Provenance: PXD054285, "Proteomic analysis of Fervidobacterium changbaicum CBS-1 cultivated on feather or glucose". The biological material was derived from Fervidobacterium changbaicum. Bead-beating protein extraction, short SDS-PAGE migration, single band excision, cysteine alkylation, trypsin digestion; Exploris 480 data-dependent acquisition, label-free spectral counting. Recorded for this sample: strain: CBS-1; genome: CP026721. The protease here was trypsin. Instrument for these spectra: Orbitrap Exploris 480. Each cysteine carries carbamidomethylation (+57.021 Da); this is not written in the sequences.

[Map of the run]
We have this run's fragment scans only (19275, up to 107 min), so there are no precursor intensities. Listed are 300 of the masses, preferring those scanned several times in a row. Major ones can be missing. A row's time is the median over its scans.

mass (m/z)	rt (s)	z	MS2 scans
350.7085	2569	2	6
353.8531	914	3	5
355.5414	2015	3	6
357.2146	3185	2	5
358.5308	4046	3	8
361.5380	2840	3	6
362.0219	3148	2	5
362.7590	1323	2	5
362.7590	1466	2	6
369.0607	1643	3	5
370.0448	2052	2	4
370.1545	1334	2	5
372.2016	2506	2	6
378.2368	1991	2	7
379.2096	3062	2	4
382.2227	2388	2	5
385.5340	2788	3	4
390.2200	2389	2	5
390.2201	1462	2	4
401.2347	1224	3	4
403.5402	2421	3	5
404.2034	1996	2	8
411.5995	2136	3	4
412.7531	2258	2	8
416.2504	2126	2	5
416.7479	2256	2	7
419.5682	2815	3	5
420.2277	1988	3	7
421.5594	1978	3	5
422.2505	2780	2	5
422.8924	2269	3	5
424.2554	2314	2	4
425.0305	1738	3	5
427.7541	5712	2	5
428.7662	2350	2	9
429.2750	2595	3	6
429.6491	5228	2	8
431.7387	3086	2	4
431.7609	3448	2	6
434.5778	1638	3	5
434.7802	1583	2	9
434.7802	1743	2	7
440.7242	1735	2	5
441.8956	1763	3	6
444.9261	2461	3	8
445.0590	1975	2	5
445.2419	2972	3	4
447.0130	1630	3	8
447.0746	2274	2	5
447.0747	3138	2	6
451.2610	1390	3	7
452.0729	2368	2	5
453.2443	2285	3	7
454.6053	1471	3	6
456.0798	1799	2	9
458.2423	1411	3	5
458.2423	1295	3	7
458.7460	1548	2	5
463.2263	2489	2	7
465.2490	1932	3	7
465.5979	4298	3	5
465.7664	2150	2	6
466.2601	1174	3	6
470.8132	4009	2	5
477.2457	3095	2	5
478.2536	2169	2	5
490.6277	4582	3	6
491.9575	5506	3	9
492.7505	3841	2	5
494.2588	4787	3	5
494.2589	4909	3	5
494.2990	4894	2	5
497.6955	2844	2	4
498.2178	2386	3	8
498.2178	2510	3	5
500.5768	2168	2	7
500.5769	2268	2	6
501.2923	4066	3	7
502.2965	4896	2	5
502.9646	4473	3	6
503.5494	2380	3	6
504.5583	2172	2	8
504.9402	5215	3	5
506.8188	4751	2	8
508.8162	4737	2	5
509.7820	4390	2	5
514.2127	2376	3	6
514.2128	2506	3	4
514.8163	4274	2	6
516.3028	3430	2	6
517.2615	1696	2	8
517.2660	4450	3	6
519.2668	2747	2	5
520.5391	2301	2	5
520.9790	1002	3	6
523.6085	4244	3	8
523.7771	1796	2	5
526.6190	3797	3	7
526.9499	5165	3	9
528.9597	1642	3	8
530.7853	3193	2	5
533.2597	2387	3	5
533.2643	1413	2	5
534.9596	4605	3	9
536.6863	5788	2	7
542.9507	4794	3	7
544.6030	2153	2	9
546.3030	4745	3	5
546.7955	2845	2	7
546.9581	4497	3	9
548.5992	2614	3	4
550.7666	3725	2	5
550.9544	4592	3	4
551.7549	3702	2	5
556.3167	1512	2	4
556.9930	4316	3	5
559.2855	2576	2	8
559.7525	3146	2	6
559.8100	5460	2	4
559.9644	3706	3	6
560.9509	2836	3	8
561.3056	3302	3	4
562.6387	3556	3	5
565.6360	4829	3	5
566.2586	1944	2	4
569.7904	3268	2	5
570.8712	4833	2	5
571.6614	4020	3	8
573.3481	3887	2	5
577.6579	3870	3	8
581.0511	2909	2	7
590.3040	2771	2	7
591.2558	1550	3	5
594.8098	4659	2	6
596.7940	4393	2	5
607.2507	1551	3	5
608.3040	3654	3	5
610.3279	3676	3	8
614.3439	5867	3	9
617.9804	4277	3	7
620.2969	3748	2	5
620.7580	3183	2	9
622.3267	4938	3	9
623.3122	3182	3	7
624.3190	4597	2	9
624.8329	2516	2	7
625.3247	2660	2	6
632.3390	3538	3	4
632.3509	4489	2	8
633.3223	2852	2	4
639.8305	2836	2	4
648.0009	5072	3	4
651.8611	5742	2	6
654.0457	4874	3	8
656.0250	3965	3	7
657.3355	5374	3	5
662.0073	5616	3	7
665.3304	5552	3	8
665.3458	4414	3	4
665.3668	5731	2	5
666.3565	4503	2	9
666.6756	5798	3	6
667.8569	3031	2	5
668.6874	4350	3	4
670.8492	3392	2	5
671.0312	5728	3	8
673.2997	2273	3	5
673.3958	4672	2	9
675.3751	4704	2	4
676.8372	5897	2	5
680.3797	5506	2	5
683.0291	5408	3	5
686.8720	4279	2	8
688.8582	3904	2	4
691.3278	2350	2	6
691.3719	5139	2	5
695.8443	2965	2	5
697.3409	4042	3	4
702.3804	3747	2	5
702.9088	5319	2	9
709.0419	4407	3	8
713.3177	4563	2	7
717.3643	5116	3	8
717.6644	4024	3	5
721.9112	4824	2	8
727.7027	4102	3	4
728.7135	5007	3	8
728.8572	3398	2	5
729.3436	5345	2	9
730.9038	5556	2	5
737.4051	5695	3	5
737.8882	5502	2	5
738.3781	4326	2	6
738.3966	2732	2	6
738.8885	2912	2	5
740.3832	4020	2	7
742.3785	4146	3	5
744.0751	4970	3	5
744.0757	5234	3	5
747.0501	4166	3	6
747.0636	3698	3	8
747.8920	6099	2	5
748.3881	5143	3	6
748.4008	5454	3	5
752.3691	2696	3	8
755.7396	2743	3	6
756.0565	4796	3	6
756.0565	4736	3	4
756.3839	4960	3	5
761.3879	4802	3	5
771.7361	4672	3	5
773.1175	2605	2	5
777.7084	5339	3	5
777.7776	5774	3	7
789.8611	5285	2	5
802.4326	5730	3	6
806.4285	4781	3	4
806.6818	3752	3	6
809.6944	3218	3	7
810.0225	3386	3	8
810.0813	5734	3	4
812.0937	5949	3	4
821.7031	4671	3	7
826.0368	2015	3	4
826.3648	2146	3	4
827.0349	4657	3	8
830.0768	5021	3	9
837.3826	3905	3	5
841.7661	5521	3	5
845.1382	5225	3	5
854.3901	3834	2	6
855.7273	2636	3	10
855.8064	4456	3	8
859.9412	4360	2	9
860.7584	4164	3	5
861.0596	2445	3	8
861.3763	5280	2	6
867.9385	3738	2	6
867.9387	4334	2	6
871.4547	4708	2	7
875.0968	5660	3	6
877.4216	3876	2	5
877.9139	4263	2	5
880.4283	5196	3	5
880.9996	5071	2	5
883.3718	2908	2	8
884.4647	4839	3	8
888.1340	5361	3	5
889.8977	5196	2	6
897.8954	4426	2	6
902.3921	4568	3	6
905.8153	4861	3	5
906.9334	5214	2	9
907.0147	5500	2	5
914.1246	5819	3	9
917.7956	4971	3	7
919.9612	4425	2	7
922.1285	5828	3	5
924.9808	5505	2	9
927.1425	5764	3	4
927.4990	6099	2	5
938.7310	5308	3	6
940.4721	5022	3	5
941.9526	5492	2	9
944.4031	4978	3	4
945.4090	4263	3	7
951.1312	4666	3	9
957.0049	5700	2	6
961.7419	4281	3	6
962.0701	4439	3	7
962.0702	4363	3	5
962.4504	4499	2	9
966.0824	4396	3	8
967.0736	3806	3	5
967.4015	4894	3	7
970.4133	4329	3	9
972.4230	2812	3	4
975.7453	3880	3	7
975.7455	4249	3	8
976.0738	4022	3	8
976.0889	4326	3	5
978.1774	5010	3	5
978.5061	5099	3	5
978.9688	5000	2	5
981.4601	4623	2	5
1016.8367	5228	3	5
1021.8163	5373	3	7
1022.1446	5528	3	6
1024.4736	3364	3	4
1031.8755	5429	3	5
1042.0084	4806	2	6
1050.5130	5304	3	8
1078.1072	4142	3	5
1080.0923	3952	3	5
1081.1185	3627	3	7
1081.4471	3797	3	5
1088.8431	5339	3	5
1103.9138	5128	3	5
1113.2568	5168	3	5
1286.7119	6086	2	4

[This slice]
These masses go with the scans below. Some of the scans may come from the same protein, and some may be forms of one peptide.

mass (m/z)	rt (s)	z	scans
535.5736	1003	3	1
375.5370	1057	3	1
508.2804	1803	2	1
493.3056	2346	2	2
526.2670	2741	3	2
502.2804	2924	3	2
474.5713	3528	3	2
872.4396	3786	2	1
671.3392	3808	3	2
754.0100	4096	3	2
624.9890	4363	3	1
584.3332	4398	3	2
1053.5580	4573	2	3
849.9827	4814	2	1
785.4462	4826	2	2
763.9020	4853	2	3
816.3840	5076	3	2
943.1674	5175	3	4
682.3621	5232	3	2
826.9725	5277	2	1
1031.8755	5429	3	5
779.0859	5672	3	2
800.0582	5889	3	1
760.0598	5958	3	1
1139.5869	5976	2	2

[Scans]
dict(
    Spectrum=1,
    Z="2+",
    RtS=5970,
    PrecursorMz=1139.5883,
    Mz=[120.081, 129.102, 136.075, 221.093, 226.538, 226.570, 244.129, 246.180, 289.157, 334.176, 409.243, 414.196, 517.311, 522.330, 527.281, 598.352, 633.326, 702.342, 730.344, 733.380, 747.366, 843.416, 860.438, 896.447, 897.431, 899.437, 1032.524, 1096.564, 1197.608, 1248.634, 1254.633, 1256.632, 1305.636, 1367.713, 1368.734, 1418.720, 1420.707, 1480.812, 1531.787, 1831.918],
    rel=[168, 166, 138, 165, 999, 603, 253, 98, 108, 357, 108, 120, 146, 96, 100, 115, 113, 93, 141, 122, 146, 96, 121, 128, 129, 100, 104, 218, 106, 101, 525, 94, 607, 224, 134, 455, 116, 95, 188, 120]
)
Identified fragments: [(246.180, "y_2 +VK"), (409.243, "y_3 +Y"), (522.330, "y_4 +L"), (1032.524, "y_8"), (1248.634, "y_10 +TD"), (1305.636, "y_11 +G"), (1418.720, "y_12 +L"), (1531.787, "y_13 +I"), (1831.918, "y_16 +GEN"), (221.093, "b_2 +YG"), (334.176, "b_3 +L"), (633.326, "b_6 +LGE"), (747.366, "b_7 +N"), (860.438, "b_8 +I"), (129.102, "y_1-H2O"), (730.344, "b_7-NH3"), (843.416, "b_8-NH3"), (414.196, "internal-LGEN"), (120.081, "imm F"), (136.075, "imm Y")]
First choice: YGLLGENILGTDFSFELYVK [almost certain]

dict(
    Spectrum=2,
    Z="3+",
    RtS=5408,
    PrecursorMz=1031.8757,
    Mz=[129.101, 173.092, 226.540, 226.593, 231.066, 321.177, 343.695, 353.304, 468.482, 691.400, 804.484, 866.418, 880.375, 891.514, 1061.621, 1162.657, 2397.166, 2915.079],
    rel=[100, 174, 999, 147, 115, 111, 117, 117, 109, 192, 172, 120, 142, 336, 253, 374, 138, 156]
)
Identified fragments: [(321.177, "y_3 +SSK"), (691.400, "y_7"), (804.484, "y_8 +I"), (891.514, "y_9 +S"), (1061.621, "y_11 +GI"), (173.092, "b_2 +TA"), (129.101, "y_1-H2O")]
First choice: TAVENYWNTEKPTAAAAITGISIGTLVSSK [about even]

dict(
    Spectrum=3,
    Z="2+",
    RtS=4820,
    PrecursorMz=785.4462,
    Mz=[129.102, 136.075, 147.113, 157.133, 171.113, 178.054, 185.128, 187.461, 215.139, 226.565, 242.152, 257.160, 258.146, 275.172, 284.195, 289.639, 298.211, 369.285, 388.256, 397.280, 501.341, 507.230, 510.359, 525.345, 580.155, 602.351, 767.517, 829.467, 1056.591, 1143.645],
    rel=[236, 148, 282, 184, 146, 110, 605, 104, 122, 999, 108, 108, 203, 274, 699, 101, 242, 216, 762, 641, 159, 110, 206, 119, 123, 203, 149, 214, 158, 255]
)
Identified fragments: [(147.113, "y_1 +K"), (602.351, "y_6"), (829.467, "y_8 +NI"), (1056.591, "y_10 +NL"), (1143.645, "y_11 +S"), (185.128, "b_2 +IA"), (298.211, "b_3 +L"), (129.102, "y_1-H2O"), (157.133, "a_2"), (284.195, "internal-ALV")]
First choice: IALESNLNIGDALVK [almost certain]

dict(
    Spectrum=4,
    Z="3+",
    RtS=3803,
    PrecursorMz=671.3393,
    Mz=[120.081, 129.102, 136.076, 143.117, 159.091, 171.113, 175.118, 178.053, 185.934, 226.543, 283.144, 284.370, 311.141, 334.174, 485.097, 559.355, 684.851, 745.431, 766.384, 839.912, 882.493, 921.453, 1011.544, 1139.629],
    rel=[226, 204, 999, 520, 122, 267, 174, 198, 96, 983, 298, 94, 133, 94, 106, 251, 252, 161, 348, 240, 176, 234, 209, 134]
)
Identified fragments: [(175.118, "y_1 +R"), (559.355, "y_5"), (745.431, "y_6 +W"), (882.493, "y_7 +H"), (1011.544, "y_8 +E"), (1139.629, "y_9 +K"), (684.851, "y_11^2 +ND"), (766.384, "y_12^2 +Y"), (839.912, "y_13^2 +F"), (921.453, "y_14^2 +Y"), (171.113, "b_2 +AV"), (334.174, "b_3 +Y"), (143.117, "a_2"), (283.144, "internal-YF-CO"), (311.141, "internal-YF"), (120.081, "imm F"), (136.076, "imm Y"), (159.091, "imm W")]
First choice: AVYFYNDKEHWGTLIR [almost certain]

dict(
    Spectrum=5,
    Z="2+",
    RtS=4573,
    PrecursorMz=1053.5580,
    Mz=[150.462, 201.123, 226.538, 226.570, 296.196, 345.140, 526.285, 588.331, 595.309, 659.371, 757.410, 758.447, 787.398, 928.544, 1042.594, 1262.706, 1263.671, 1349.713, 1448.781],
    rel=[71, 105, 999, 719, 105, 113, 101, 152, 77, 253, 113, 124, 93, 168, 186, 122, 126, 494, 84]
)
Identified fragments: [(588.331, "y_5"), (659.371, "y_6 +A"), (758.447, "y_7 +V"), (928.544, "y_9 +GL"), (1042.594, "y_10 +N"), (1349.713, "y_13 +SGY"), (1448.781, "y_14 +V"), (201.123, "b_2 +VT"), (757.410, "b_7"), (296.196, "b_3-H2O"), (526.285, "b_5-H2O"), (345.140, "internal-TEN")]
First choice: VTLTENVSGYNGLVANVEVK [highly likely]

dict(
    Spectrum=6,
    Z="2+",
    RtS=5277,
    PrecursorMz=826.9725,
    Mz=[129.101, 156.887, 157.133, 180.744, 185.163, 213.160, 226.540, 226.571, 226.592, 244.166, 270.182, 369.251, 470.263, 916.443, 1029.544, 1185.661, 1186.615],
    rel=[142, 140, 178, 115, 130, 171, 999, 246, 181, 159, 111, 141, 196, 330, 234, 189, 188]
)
Identified fragments: [(244.166, "y_2 +PK"), (470.263, "y_4 +PE"), (1029.544, "y_10"), (213.160, "b_2 +LV"), (369.251, "b_4 +VG"), (129.101, "y_1-H2O"), (185.163, "a_2"), (270.182, "internal-GVL")]
First choice: LVVGVGVLGAFGNPEPK [highly likely]

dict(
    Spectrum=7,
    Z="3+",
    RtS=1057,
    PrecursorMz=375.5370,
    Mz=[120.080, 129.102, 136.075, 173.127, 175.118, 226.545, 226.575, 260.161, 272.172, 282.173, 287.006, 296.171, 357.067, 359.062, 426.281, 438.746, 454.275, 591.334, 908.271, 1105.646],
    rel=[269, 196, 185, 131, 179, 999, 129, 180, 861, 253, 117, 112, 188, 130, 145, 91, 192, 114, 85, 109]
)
Identified fragments: [(175.118, "y_1 +R"), (272.172, "y_2 +P"), (454.275, "b_4"), (591.334, "b_5 +H"), (296.171, "b_5^2"), (426.281, "a_4"), (120.080, "imm F")]
First choice: TRPVHFDPR [almost certain]

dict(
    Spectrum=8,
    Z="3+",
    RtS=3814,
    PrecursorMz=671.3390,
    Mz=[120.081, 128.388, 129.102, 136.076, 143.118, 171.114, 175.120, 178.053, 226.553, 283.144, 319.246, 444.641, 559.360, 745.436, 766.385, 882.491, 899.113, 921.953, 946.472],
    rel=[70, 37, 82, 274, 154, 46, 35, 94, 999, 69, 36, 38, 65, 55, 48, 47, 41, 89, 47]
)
Same precursor as scan 4 and at about the same time. Recurring here: that scan's b_2, y_1, y_5, y_6, y_7 and y_12^2.
Identified fragments: [(175.120, "y_1 +R"), (559.360, "y_5"), (745.436, "y_6 +W"), (882.491, "y_7 +H"), (766.385, "y_12^2"), (171.114, "b_2 +AV"), (143.118, "a_2"), (120.081, "imm F"), (136.076, "imm Y")]
First choice: AVYFYNDKEHWGTLIR [highly likely]

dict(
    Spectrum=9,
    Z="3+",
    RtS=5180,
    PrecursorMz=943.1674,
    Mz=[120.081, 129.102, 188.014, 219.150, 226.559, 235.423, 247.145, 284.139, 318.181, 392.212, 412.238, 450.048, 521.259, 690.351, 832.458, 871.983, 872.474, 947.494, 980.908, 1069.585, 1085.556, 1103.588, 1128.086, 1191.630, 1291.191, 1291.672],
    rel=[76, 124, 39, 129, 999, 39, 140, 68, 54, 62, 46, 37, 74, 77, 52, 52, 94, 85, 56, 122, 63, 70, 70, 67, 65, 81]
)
Identified fragments: [(392.212, "y_4"), (521.259, "y_5 +E"), (947.494, "y_9"), (1103.588, "y_11 +GV"), (871.983, "y_16^2"), (1069.585, "y_20^2"), (1291.191, "y_24^2"), (247.145, "b_2 +VF"), (318.181, "b_3 +A"), (690.351, "b_6 +EKD"), (1085.556, "b_10"), (129.102, "y_1-H2O"), (219.150, "a_2"), (412.238, "internal-PWK"), (120.081, "imm F")]
First choice: VFAEKDPANLPWKDLGVDVVIESTGK [highly likely]

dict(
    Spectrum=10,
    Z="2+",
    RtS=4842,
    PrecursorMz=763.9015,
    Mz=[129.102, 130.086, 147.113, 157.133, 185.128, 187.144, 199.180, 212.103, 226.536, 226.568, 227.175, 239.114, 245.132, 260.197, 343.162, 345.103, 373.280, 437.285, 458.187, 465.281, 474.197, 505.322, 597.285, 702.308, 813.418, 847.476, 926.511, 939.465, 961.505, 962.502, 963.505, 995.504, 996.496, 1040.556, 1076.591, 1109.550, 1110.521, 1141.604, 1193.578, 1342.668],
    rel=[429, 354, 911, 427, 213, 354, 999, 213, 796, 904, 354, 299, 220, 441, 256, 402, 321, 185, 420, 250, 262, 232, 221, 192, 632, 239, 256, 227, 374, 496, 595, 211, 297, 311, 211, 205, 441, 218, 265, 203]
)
Identified fragments: [(813.418, "y_7"), (926.511, "y_8 +L"), (1040.556, "y_9 +N"), (1141.604, "y_10 +T"), (1342.668, "y_12 +SN"), (185.128, "b_2 +AL"), (157.133, "a_2")]
First choice: ALSNTNLSFSFGIR [highly likely]

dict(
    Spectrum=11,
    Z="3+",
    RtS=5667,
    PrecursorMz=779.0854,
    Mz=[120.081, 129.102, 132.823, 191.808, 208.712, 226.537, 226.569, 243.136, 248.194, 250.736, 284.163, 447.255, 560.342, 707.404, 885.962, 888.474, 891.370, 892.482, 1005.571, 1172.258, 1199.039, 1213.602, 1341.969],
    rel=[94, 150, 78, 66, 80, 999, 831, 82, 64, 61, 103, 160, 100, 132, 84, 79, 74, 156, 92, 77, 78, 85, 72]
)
Identified fragments: [(447.255, "y_4"), (560.342, "y_5 +I"), (707.404, "y_6 +F"), (892.482, "y_8 +NA"), (1005.571, "y_9 +L"), (888.474, "b_16^2"), (129.102, "y_1-H2O"), (284.163, "b_3-H2O"), (1213.602, "b_11-H2O"), (120.081, "imm F")]
First choice: TSLEVIEKEDSVLNAFISVNK [highly likely]

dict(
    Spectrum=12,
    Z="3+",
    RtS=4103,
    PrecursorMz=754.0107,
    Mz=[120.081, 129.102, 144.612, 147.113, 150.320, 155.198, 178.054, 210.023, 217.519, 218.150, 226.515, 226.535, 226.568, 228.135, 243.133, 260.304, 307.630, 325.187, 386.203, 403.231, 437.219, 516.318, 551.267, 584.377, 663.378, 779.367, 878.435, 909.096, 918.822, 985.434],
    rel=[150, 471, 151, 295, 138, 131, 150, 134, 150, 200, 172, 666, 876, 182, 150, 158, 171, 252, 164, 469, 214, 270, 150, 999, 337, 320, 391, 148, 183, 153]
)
Identified fragments: -
First choice: no peptide assigned

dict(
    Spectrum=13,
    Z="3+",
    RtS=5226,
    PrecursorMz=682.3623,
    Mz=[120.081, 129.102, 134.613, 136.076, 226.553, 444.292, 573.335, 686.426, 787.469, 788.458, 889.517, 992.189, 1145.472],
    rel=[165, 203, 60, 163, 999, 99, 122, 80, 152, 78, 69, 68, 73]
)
Identified fragments: [(444.292, "y_4"), (573.335, "y_5 +E"), (686.426, "y_6 +L"), (787.469, "y_7 +T"), (120.081, "imm F"), (136.076, "imm Y")]
First choice: AKDFNLYFGTTTLELVGR [about even]

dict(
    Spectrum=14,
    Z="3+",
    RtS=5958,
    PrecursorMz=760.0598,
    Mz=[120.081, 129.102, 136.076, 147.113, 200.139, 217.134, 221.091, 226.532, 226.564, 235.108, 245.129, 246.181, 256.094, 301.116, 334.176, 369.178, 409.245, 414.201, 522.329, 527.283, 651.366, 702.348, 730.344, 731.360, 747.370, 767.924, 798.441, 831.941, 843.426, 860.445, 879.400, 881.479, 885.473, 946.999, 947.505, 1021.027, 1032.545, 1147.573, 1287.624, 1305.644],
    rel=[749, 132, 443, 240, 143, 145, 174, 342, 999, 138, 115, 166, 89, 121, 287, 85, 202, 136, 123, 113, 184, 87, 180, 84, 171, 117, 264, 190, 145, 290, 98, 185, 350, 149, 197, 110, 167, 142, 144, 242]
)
Same neutral mass as scan 1, in a different charge state and at about the same time. Recurring here: scan 1's b_3, b_7, b_8, y_2, y_3, y_4, y_8 and y_11.
Identified fragments: [(147.113, "y_1 +K"), (246.181, "y_2 +V"), (409.245, "y_3 +Y"), (522.329, "y_4 +L"), (651.366, "y_5 +E"), (798.441, "y_6 +F"), (885.473, "y_7 +S"), (1032.545, "y_8 +F"), (1147.573, "y_9 +D"), (1305.644, "y_11 +GT"), (221.091, "b_2 +YG"), (334.176, "b_3 +L"), (747.370, "b_7"), (860.445, "b_8 +I"), (129.102, "y_1-H2O"), (1287.624, "y_11-H2O"), (1021.027, "y_18-NH3^2"), (730.344, "b_7-NH3"), (843.426, "b_8-NH3"), (235.108, "internal-FS"), (301.116, "internal-GEN"), (414.201, "internal-LGEN"), (120.081, "imm F"), (136.076, "imm Y")]
First choice: YGLLGENILGTDFSFELYVK [almost certain]

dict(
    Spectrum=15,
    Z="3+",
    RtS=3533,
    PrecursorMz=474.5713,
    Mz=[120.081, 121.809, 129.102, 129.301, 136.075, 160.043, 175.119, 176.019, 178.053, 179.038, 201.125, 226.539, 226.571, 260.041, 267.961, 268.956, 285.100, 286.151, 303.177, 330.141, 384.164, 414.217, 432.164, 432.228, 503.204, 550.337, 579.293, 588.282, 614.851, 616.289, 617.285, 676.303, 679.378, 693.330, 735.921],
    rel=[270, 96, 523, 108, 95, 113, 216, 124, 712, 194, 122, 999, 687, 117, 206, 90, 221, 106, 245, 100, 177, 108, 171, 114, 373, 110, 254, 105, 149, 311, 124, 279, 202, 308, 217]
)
Identified fragments: [(175.119, "y_1 +R"), (303.177, "y_2 +Q"), (432.228, "y_3 +E"), (579.293, "y_4 +F"), (693.330, "y_5 +N"), (285.100, "b_2 +M(+15.99)H"), (432.164, "b_3 +F"), (503.204, "b_4 +A"), (616.289, "b_5 +I"), (286.151, "y_2-NH3"), (414.217, "y_3-H2O"), (676.303, "y_5-NH3"), (120.081, "imm F")]
First choice: M(+15.99)HFAIINFEQR [almost certain]

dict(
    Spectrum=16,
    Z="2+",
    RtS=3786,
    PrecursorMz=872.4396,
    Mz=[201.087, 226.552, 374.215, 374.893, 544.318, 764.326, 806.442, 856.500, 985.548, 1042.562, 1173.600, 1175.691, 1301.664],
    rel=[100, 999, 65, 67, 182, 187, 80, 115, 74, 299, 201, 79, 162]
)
Identified fragments: [(374.215, "y_3 +QAR"), (544.318, "y_5 +GL"), (856.500, "y_8 +AQI"), (985.548, "y_9 +E"), (1042.562, "y_10 +G"), (1173.600, "y_11 +M"), (1301.664, "y_13 +GA"), (201.087, "b_2 +AE")]
First choice: AEIEGAMGEAQIGLQAR [almost certain]

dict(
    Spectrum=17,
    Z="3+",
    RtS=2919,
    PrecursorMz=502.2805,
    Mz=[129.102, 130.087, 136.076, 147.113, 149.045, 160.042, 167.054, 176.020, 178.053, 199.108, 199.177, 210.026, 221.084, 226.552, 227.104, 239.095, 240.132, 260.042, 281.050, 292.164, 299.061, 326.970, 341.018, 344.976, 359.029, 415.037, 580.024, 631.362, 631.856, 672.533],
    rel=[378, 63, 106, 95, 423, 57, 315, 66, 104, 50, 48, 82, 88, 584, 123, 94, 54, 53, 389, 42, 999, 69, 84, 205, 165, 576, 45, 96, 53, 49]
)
Identified fragments: [(147.113, "y_1 +K"), (631.362, "y_5"), (292.164, "b_5^2"), (129.102, "y_1-H2O"), (130.087, "y_1-NH3"), (227.104, "b_2-NH3"), (136.076, "imm Y")]
First choice: KDPELYKELLEK [highly likely]

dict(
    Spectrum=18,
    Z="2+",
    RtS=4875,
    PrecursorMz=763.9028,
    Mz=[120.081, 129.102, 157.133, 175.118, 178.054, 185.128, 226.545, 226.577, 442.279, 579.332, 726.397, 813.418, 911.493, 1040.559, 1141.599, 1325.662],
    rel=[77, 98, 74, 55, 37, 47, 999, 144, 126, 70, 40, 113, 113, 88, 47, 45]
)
The same precursor as scan 10. Recurring here: scan 10's b_2, y_7, y_9 and y_10.
Identified fragments: [(175.118, "y_1 +R"), (579.332, "y_5"), (726.397, "y_6 +F"), (813.418, "y_7 +S"), (1040.559, "y_9 +NL"), (1141.599, "y_10 +T"), (185.128, "b_2 +AL"), (1325.662, "y_12-NH3"), (157.133, "a_2"), (120.081, "imm F")]
First choice: ALSNTNLSFSFGIR [almost certain]

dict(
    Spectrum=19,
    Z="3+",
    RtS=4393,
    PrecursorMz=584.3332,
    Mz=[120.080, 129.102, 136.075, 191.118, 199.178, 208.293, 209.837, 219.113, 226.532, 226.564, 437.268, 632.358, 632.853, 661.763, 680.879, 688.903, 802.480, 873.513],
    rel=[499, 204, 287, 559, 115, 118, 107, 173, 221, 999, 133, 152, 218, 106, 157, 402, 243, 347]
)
Identified fragments: [(802.480, "y_7"), (873.513, "y_8 +A"), (437.268, "y_8^2"), (632.358, "y_12^2"), (688.903, "y_13^2 +L"), (219.113, "b_2 +AF"), (191.118, "a_2"), (120.080, "imm F"), (136.075, "imm Y"), (632.853, "y_12^2 isotope")]
First choice: AFGVLGGYIAGKETLVR [highly likely]

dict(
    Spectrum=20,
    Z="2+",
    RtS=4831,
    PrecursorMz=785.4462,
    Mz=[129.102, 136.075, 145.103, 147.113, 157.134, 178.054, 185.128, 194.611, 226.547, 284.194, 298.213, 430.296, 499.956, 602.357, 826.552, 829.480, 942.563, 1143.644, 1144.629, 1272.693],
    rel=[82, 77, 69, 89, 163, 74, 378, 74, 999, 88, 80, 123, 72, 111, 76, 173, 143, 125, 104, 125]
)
The same precursor as scan 3 and at about the same time. Recurring here: scan 3's b_2, b_3, y_1, y_6, y_8 and y_11.
Identified fragments: [(147.113, "y_1 +K"), (430.296, "y_4 +ALV"), (602.357, "y_6 +GD"), (829.480, "y_8 +NI"), (942.563, "y_9 +L"), (1143.644, "y_11 +SN"), (1272.693, "y_12 +E"), (185.128, "b_2 +IA"), (298.213, "b_3 +L"), (129.102, "y_1-H2O"), (157.134, "a_2")]
First choice: IALESNLNIGDALVK [almost certain]

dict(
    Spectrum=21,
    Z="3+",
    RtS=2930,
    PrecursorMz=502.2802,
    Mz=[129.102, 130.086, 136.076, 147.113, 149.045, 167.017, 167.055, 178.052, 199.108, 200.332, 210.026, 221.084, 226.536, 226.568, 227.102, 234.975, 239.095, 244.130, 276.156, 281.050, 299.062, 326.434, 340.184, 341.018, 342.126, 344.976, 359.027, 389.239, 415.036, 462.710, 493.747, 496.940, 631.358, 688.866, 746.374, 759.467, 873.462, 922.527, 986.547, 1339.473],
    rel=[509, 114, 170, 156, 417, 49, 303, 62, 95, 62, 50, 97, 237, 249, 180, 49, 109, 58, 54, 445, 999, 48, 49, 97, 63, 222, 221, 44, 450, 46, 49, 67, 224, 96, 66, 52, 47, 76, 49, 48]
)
Identified fragments: [(147.113, "y_1 +K"), (276.156, "y_2 +E"), (389.239, "y_3 +L"), (631.358, "y_5 +EL"), (759.467, "y_6 +K"), (922.527, "y_7 +Y"), (688.866, "y_11^2"), (244.130, "b_2 +KD"), (746.374, "b_6"), (129.102, "y_1-H2O"), (130.086, "y_1-NH3"), (227.102, "b_2-NH3"), (493.747, "b_8-NH3^2"), (136.076, "imm Y")]
First choice: KDPELYKELLEK [almost certain]

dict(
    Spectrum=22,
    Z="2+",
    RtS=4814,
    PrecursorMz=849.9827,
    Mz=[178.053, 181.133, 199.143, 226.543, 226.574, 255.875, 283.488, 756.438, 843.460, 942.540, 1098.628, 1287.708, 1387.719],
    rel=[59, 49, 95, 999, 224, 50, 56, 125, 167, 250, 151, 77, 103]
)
Identified fragments: [(756.438, "y_7"), (843.460, "y_8 +S"), (942.540, "y_9 +V"), (1098.628, "y_11 +GV"), (1387.719, "y_14 +TGM"), (199.143, "b_2 +VV"), (181.133, "b_2-H2O")]
First choice: VVITGMGVVSPLGNSIR [highly likely]

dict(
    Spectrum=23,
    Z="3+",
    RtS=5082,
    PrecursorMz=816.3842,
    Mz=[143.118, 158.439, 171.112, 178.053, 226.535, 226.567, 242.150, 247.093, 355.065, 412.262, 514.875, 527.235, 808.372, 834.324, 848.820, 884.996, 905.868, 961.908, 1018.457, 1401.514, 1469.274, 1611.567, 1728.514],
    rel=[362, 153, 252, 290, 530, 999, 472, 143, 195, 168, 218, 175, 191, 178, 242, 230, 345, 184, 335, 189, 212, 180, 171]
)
Identified fragments: [(1401.514, "y_12"), (848.820, "y_15^2 +ASH"), (961.908, "y_17^2 +LL"), (1018.457, "y_18^2 +L"), (171.112, "b_2 +GI"), (412.262, "b_4 +LQ"), (143.118, "a_2")]
First choice: GILQLLLASHDGECTTCEMNGK [about even]

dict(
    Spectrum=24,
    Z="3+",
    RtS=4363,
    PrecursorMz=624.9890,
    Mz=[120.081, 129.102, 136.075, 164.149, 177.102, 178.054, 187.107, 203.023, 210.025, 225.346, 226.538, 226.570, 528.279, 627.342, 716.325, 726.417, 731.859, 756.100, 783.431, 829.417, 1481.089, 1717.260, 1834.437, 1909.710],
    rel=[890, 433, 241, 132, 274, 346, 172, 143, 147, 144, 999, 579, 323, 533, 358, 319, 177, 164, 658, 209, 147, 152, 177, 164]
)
Identified fragments: [(716.325, "y_6"), (829.417, "y_7 +L"), (528.279, "b_4"), (627.342, "b_5 +V"), (726.417, "b_6 +V"), (783.431, "b_7 +G"), (129.102, "y_1-H2O"), (120.081, "imm F"), (136.075, "imm Y")]
First choice: RIEEVVGFNLSYMSTK [highly likely]

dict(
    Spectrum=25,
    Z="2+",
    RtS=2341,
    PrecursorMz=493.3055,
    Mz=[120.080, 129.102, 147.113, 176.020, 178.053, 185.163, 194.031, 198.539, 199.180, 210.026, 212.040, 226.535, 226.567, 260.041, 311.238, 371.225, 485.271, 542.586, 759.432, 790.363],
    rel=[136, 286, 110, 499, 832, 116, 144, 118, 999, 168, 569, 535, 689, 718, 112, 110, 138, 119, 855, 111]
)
Identified fragments: -
First choice: unidentified

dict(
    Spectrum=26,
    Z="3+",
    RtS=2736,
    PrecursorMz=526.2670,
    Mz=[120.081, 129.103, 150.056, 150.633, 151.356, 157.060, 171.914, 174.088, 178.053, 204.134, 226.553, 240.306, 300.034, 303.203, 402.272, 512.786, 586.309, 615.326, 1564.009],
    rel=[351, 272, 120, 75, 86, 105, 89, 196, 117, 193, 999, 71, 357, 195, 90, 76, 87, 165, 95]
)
Identified fragments: [(204.134, "y_2 +GK"), (303.203, "y_3 +V"), (402.272, "y_4 +V"), (512.786, "y_11^2"), (586.309, "y_12^2 +F"), (129.103, "y_1-H2O"), (174.088, "a_2"), (120.081, "imm F")]
First choice: NSFGFGGHNASVVVGK [highly likely]

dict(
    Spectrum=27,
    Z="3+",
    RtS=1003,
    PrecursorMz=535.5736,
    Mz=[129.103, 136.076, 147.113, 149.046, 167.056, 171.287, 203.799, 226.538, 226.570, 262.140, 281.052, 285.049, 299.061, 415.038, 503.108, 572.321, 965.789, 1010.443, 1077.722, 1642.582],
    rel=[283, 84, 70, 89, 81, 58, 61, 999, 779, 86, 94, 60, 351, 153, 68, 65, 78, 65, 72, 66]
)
Identified fragments: [(147.113, "y_1 +K"), (262.140, "y_2 +D"), (1010.443, "y_9"), (129.103, "y_1-H2O"), (136.076, "imm Y")]
First choice: KTDSYGEDGKFDDK [about even]

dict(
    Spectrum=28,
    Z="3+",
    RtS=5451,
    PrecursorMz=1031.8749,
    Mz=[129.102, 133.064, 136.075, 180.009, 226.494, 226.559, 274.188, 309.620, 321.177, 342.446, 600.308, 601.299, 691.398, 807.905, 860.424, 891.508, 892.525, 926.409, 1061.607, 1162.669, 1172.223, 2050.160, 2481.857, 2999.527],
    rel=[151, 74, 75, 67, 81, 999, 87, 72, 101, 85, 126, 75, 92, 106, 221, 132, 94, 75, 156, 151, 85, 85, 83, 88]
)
Identified fragments: [(321.177, "y_3 +SSK"), (691.398, "y_7"), (891.508, "y_9 +SI"), (1162.669, "y_12 +TGI"), (129.102, "y_1-H2O"), (136.075, "imm Y")]
First choice: TAVENYWNTEKPTAAAAITGISIGTLVSSK [about even]

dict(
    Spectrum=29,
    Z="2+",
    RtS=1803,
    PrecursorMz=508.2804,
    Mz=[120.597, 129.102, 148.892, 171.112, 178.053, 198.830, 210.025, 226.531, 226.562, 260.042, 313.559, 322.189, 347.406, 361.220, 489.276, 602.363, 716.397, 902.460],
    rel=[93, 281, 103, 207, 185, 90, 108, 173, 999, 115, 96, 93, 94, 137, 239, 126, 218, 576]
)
Identified fragments: [(361.220, "y_3 +VSR"), (489.276, "y_4 +Q"), (602.363, "y_5 +I"), (716.397, "y_6 +N"), (902.460, "y_8 +GE"), (171.112, "b_2 +IG")]
First choice: IGENIQVSR [almost certain]

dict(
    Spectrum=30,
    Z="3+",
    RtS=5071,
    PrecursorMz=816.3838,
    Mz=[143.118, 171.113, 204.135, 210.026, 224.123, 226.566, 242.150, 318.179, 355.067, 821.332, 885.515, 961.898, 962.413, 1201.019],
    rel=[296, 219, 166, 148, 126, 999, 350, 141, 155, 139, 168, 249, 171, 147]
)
Identified fragments: [(204.135, "y_2 +GK"), (318.179, "y_3 +N"), (961.898, "y_17^2"), (171.113, "b_2 +GI"), (821.332, "y_7-H2O"), (143.118, "a_2")]
First choice: GILQLLLASHDGECTTCEMNGK [about even]

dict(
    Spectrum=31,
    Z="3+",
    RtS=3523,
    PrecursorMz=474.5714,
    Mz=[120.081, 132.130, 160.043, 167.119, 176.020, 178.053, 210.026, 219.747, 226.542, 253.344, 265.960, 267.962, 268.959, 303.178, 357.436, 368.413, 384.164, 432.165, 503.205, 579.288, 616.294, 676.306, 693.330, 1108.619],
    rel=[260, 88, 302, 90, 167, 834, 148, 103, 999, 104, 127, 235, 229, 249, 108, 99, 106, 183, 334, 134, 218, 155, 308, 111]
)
Same precursor as scan 15 and at about the same time. Recurring here: that scan's b_3, b_4, b_5, y_2, y_4 and y_5.
Identified fragments: [(303.178, "y_2 +QR"), (579.288, "y_4 +FE"), (693.330, "y_5 +N"), (432.165, "b_3 +M(+15.99)HF"), (503.205, "b_4 +A"), (616.294, "b_5 +I"), (676.306, "y_5-NH3"), (120.081, "imm F")]
First choice: M(+15.99)HFAIINFEQR [almost certain]

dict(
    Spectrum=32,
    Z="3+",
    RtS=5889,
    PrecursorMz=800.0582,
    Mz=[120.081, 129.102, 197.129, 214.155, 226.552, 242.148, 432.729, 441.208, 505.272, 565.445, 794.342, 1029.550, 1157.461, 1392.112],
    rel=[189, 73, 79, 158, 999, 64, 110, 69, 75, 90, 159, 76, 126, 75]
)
Identified fragments: [(794.342, "y_6"), (1157.461, "y_9 +DTF"), (242.148, "b_2 +QL"), (1029.550, "b_10"), (129.102, "y_1-H2O"), (214.155, "a_2"), (441.208, "internal-PSGAQ"), (120.081, "imm F")]
First choice: QLPSGAQVTFLVDTFECTQEK [about even]

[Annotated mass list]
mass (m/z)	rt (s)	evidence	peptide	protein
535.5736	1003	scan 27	KTDSYGEDGKFDDK (uncertain)	-
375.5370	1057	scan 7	TRPVHFDPR	-
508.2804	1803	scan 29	IGENIQVSR	tsf
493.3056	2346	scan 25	unknown	-
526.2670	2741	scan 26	NSFGFGGHNASVVVGK	-
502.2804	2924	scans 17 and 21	KDPELYKELLEK	-
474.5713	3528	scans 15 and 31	M(+15.99)HFAIINFEQR	-
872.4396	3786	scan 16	AEIEGAMGEAQIGLQAR	-
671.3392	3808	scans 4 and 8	AVYFYNDKEHWGTLIR	-
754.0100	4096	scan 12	unknown	-
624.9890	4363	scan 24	RIEEVVGFNLSYMSTK	-
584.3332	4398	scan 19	AFGVLGGYIAGKETLVR	-
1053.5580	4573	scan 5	VTLTENVSGYNGLVANVEVK	-
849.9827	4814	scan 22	VVITGMGVVSPLGNSIR	-
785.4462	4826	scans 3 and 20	IALESNLNIGDALVK	-
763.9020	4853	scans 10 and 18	ALSNTNLSFSFGIR	-
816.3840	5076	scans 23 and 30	GILQLLLASHDGECTTCEMNGK (uncertain)	-
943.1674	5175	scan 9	VFAEKDPANLPWKDLGVDVVIESTGK	-
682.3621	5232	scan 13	AKDFNLYFGTTTLELVGR (uncertain)	-
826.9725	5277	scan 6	LVVGVGVLGAFGNPEPK	-
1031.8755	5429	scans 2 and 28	TAVENYWNTEKPTAAAAITGISIGTLVSSK (uncertain)	-
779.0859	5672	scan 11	TSLEVIEKEDSVLNAFISVNK	-
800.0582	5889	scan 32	QLPSGAQVTFLVDTFECTQEK (uncertain)	-
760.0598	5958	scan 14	YGLLGENILGTDFSFELYVK	-
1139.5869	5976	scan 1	YGLLGENILGTDFSFELYVK	-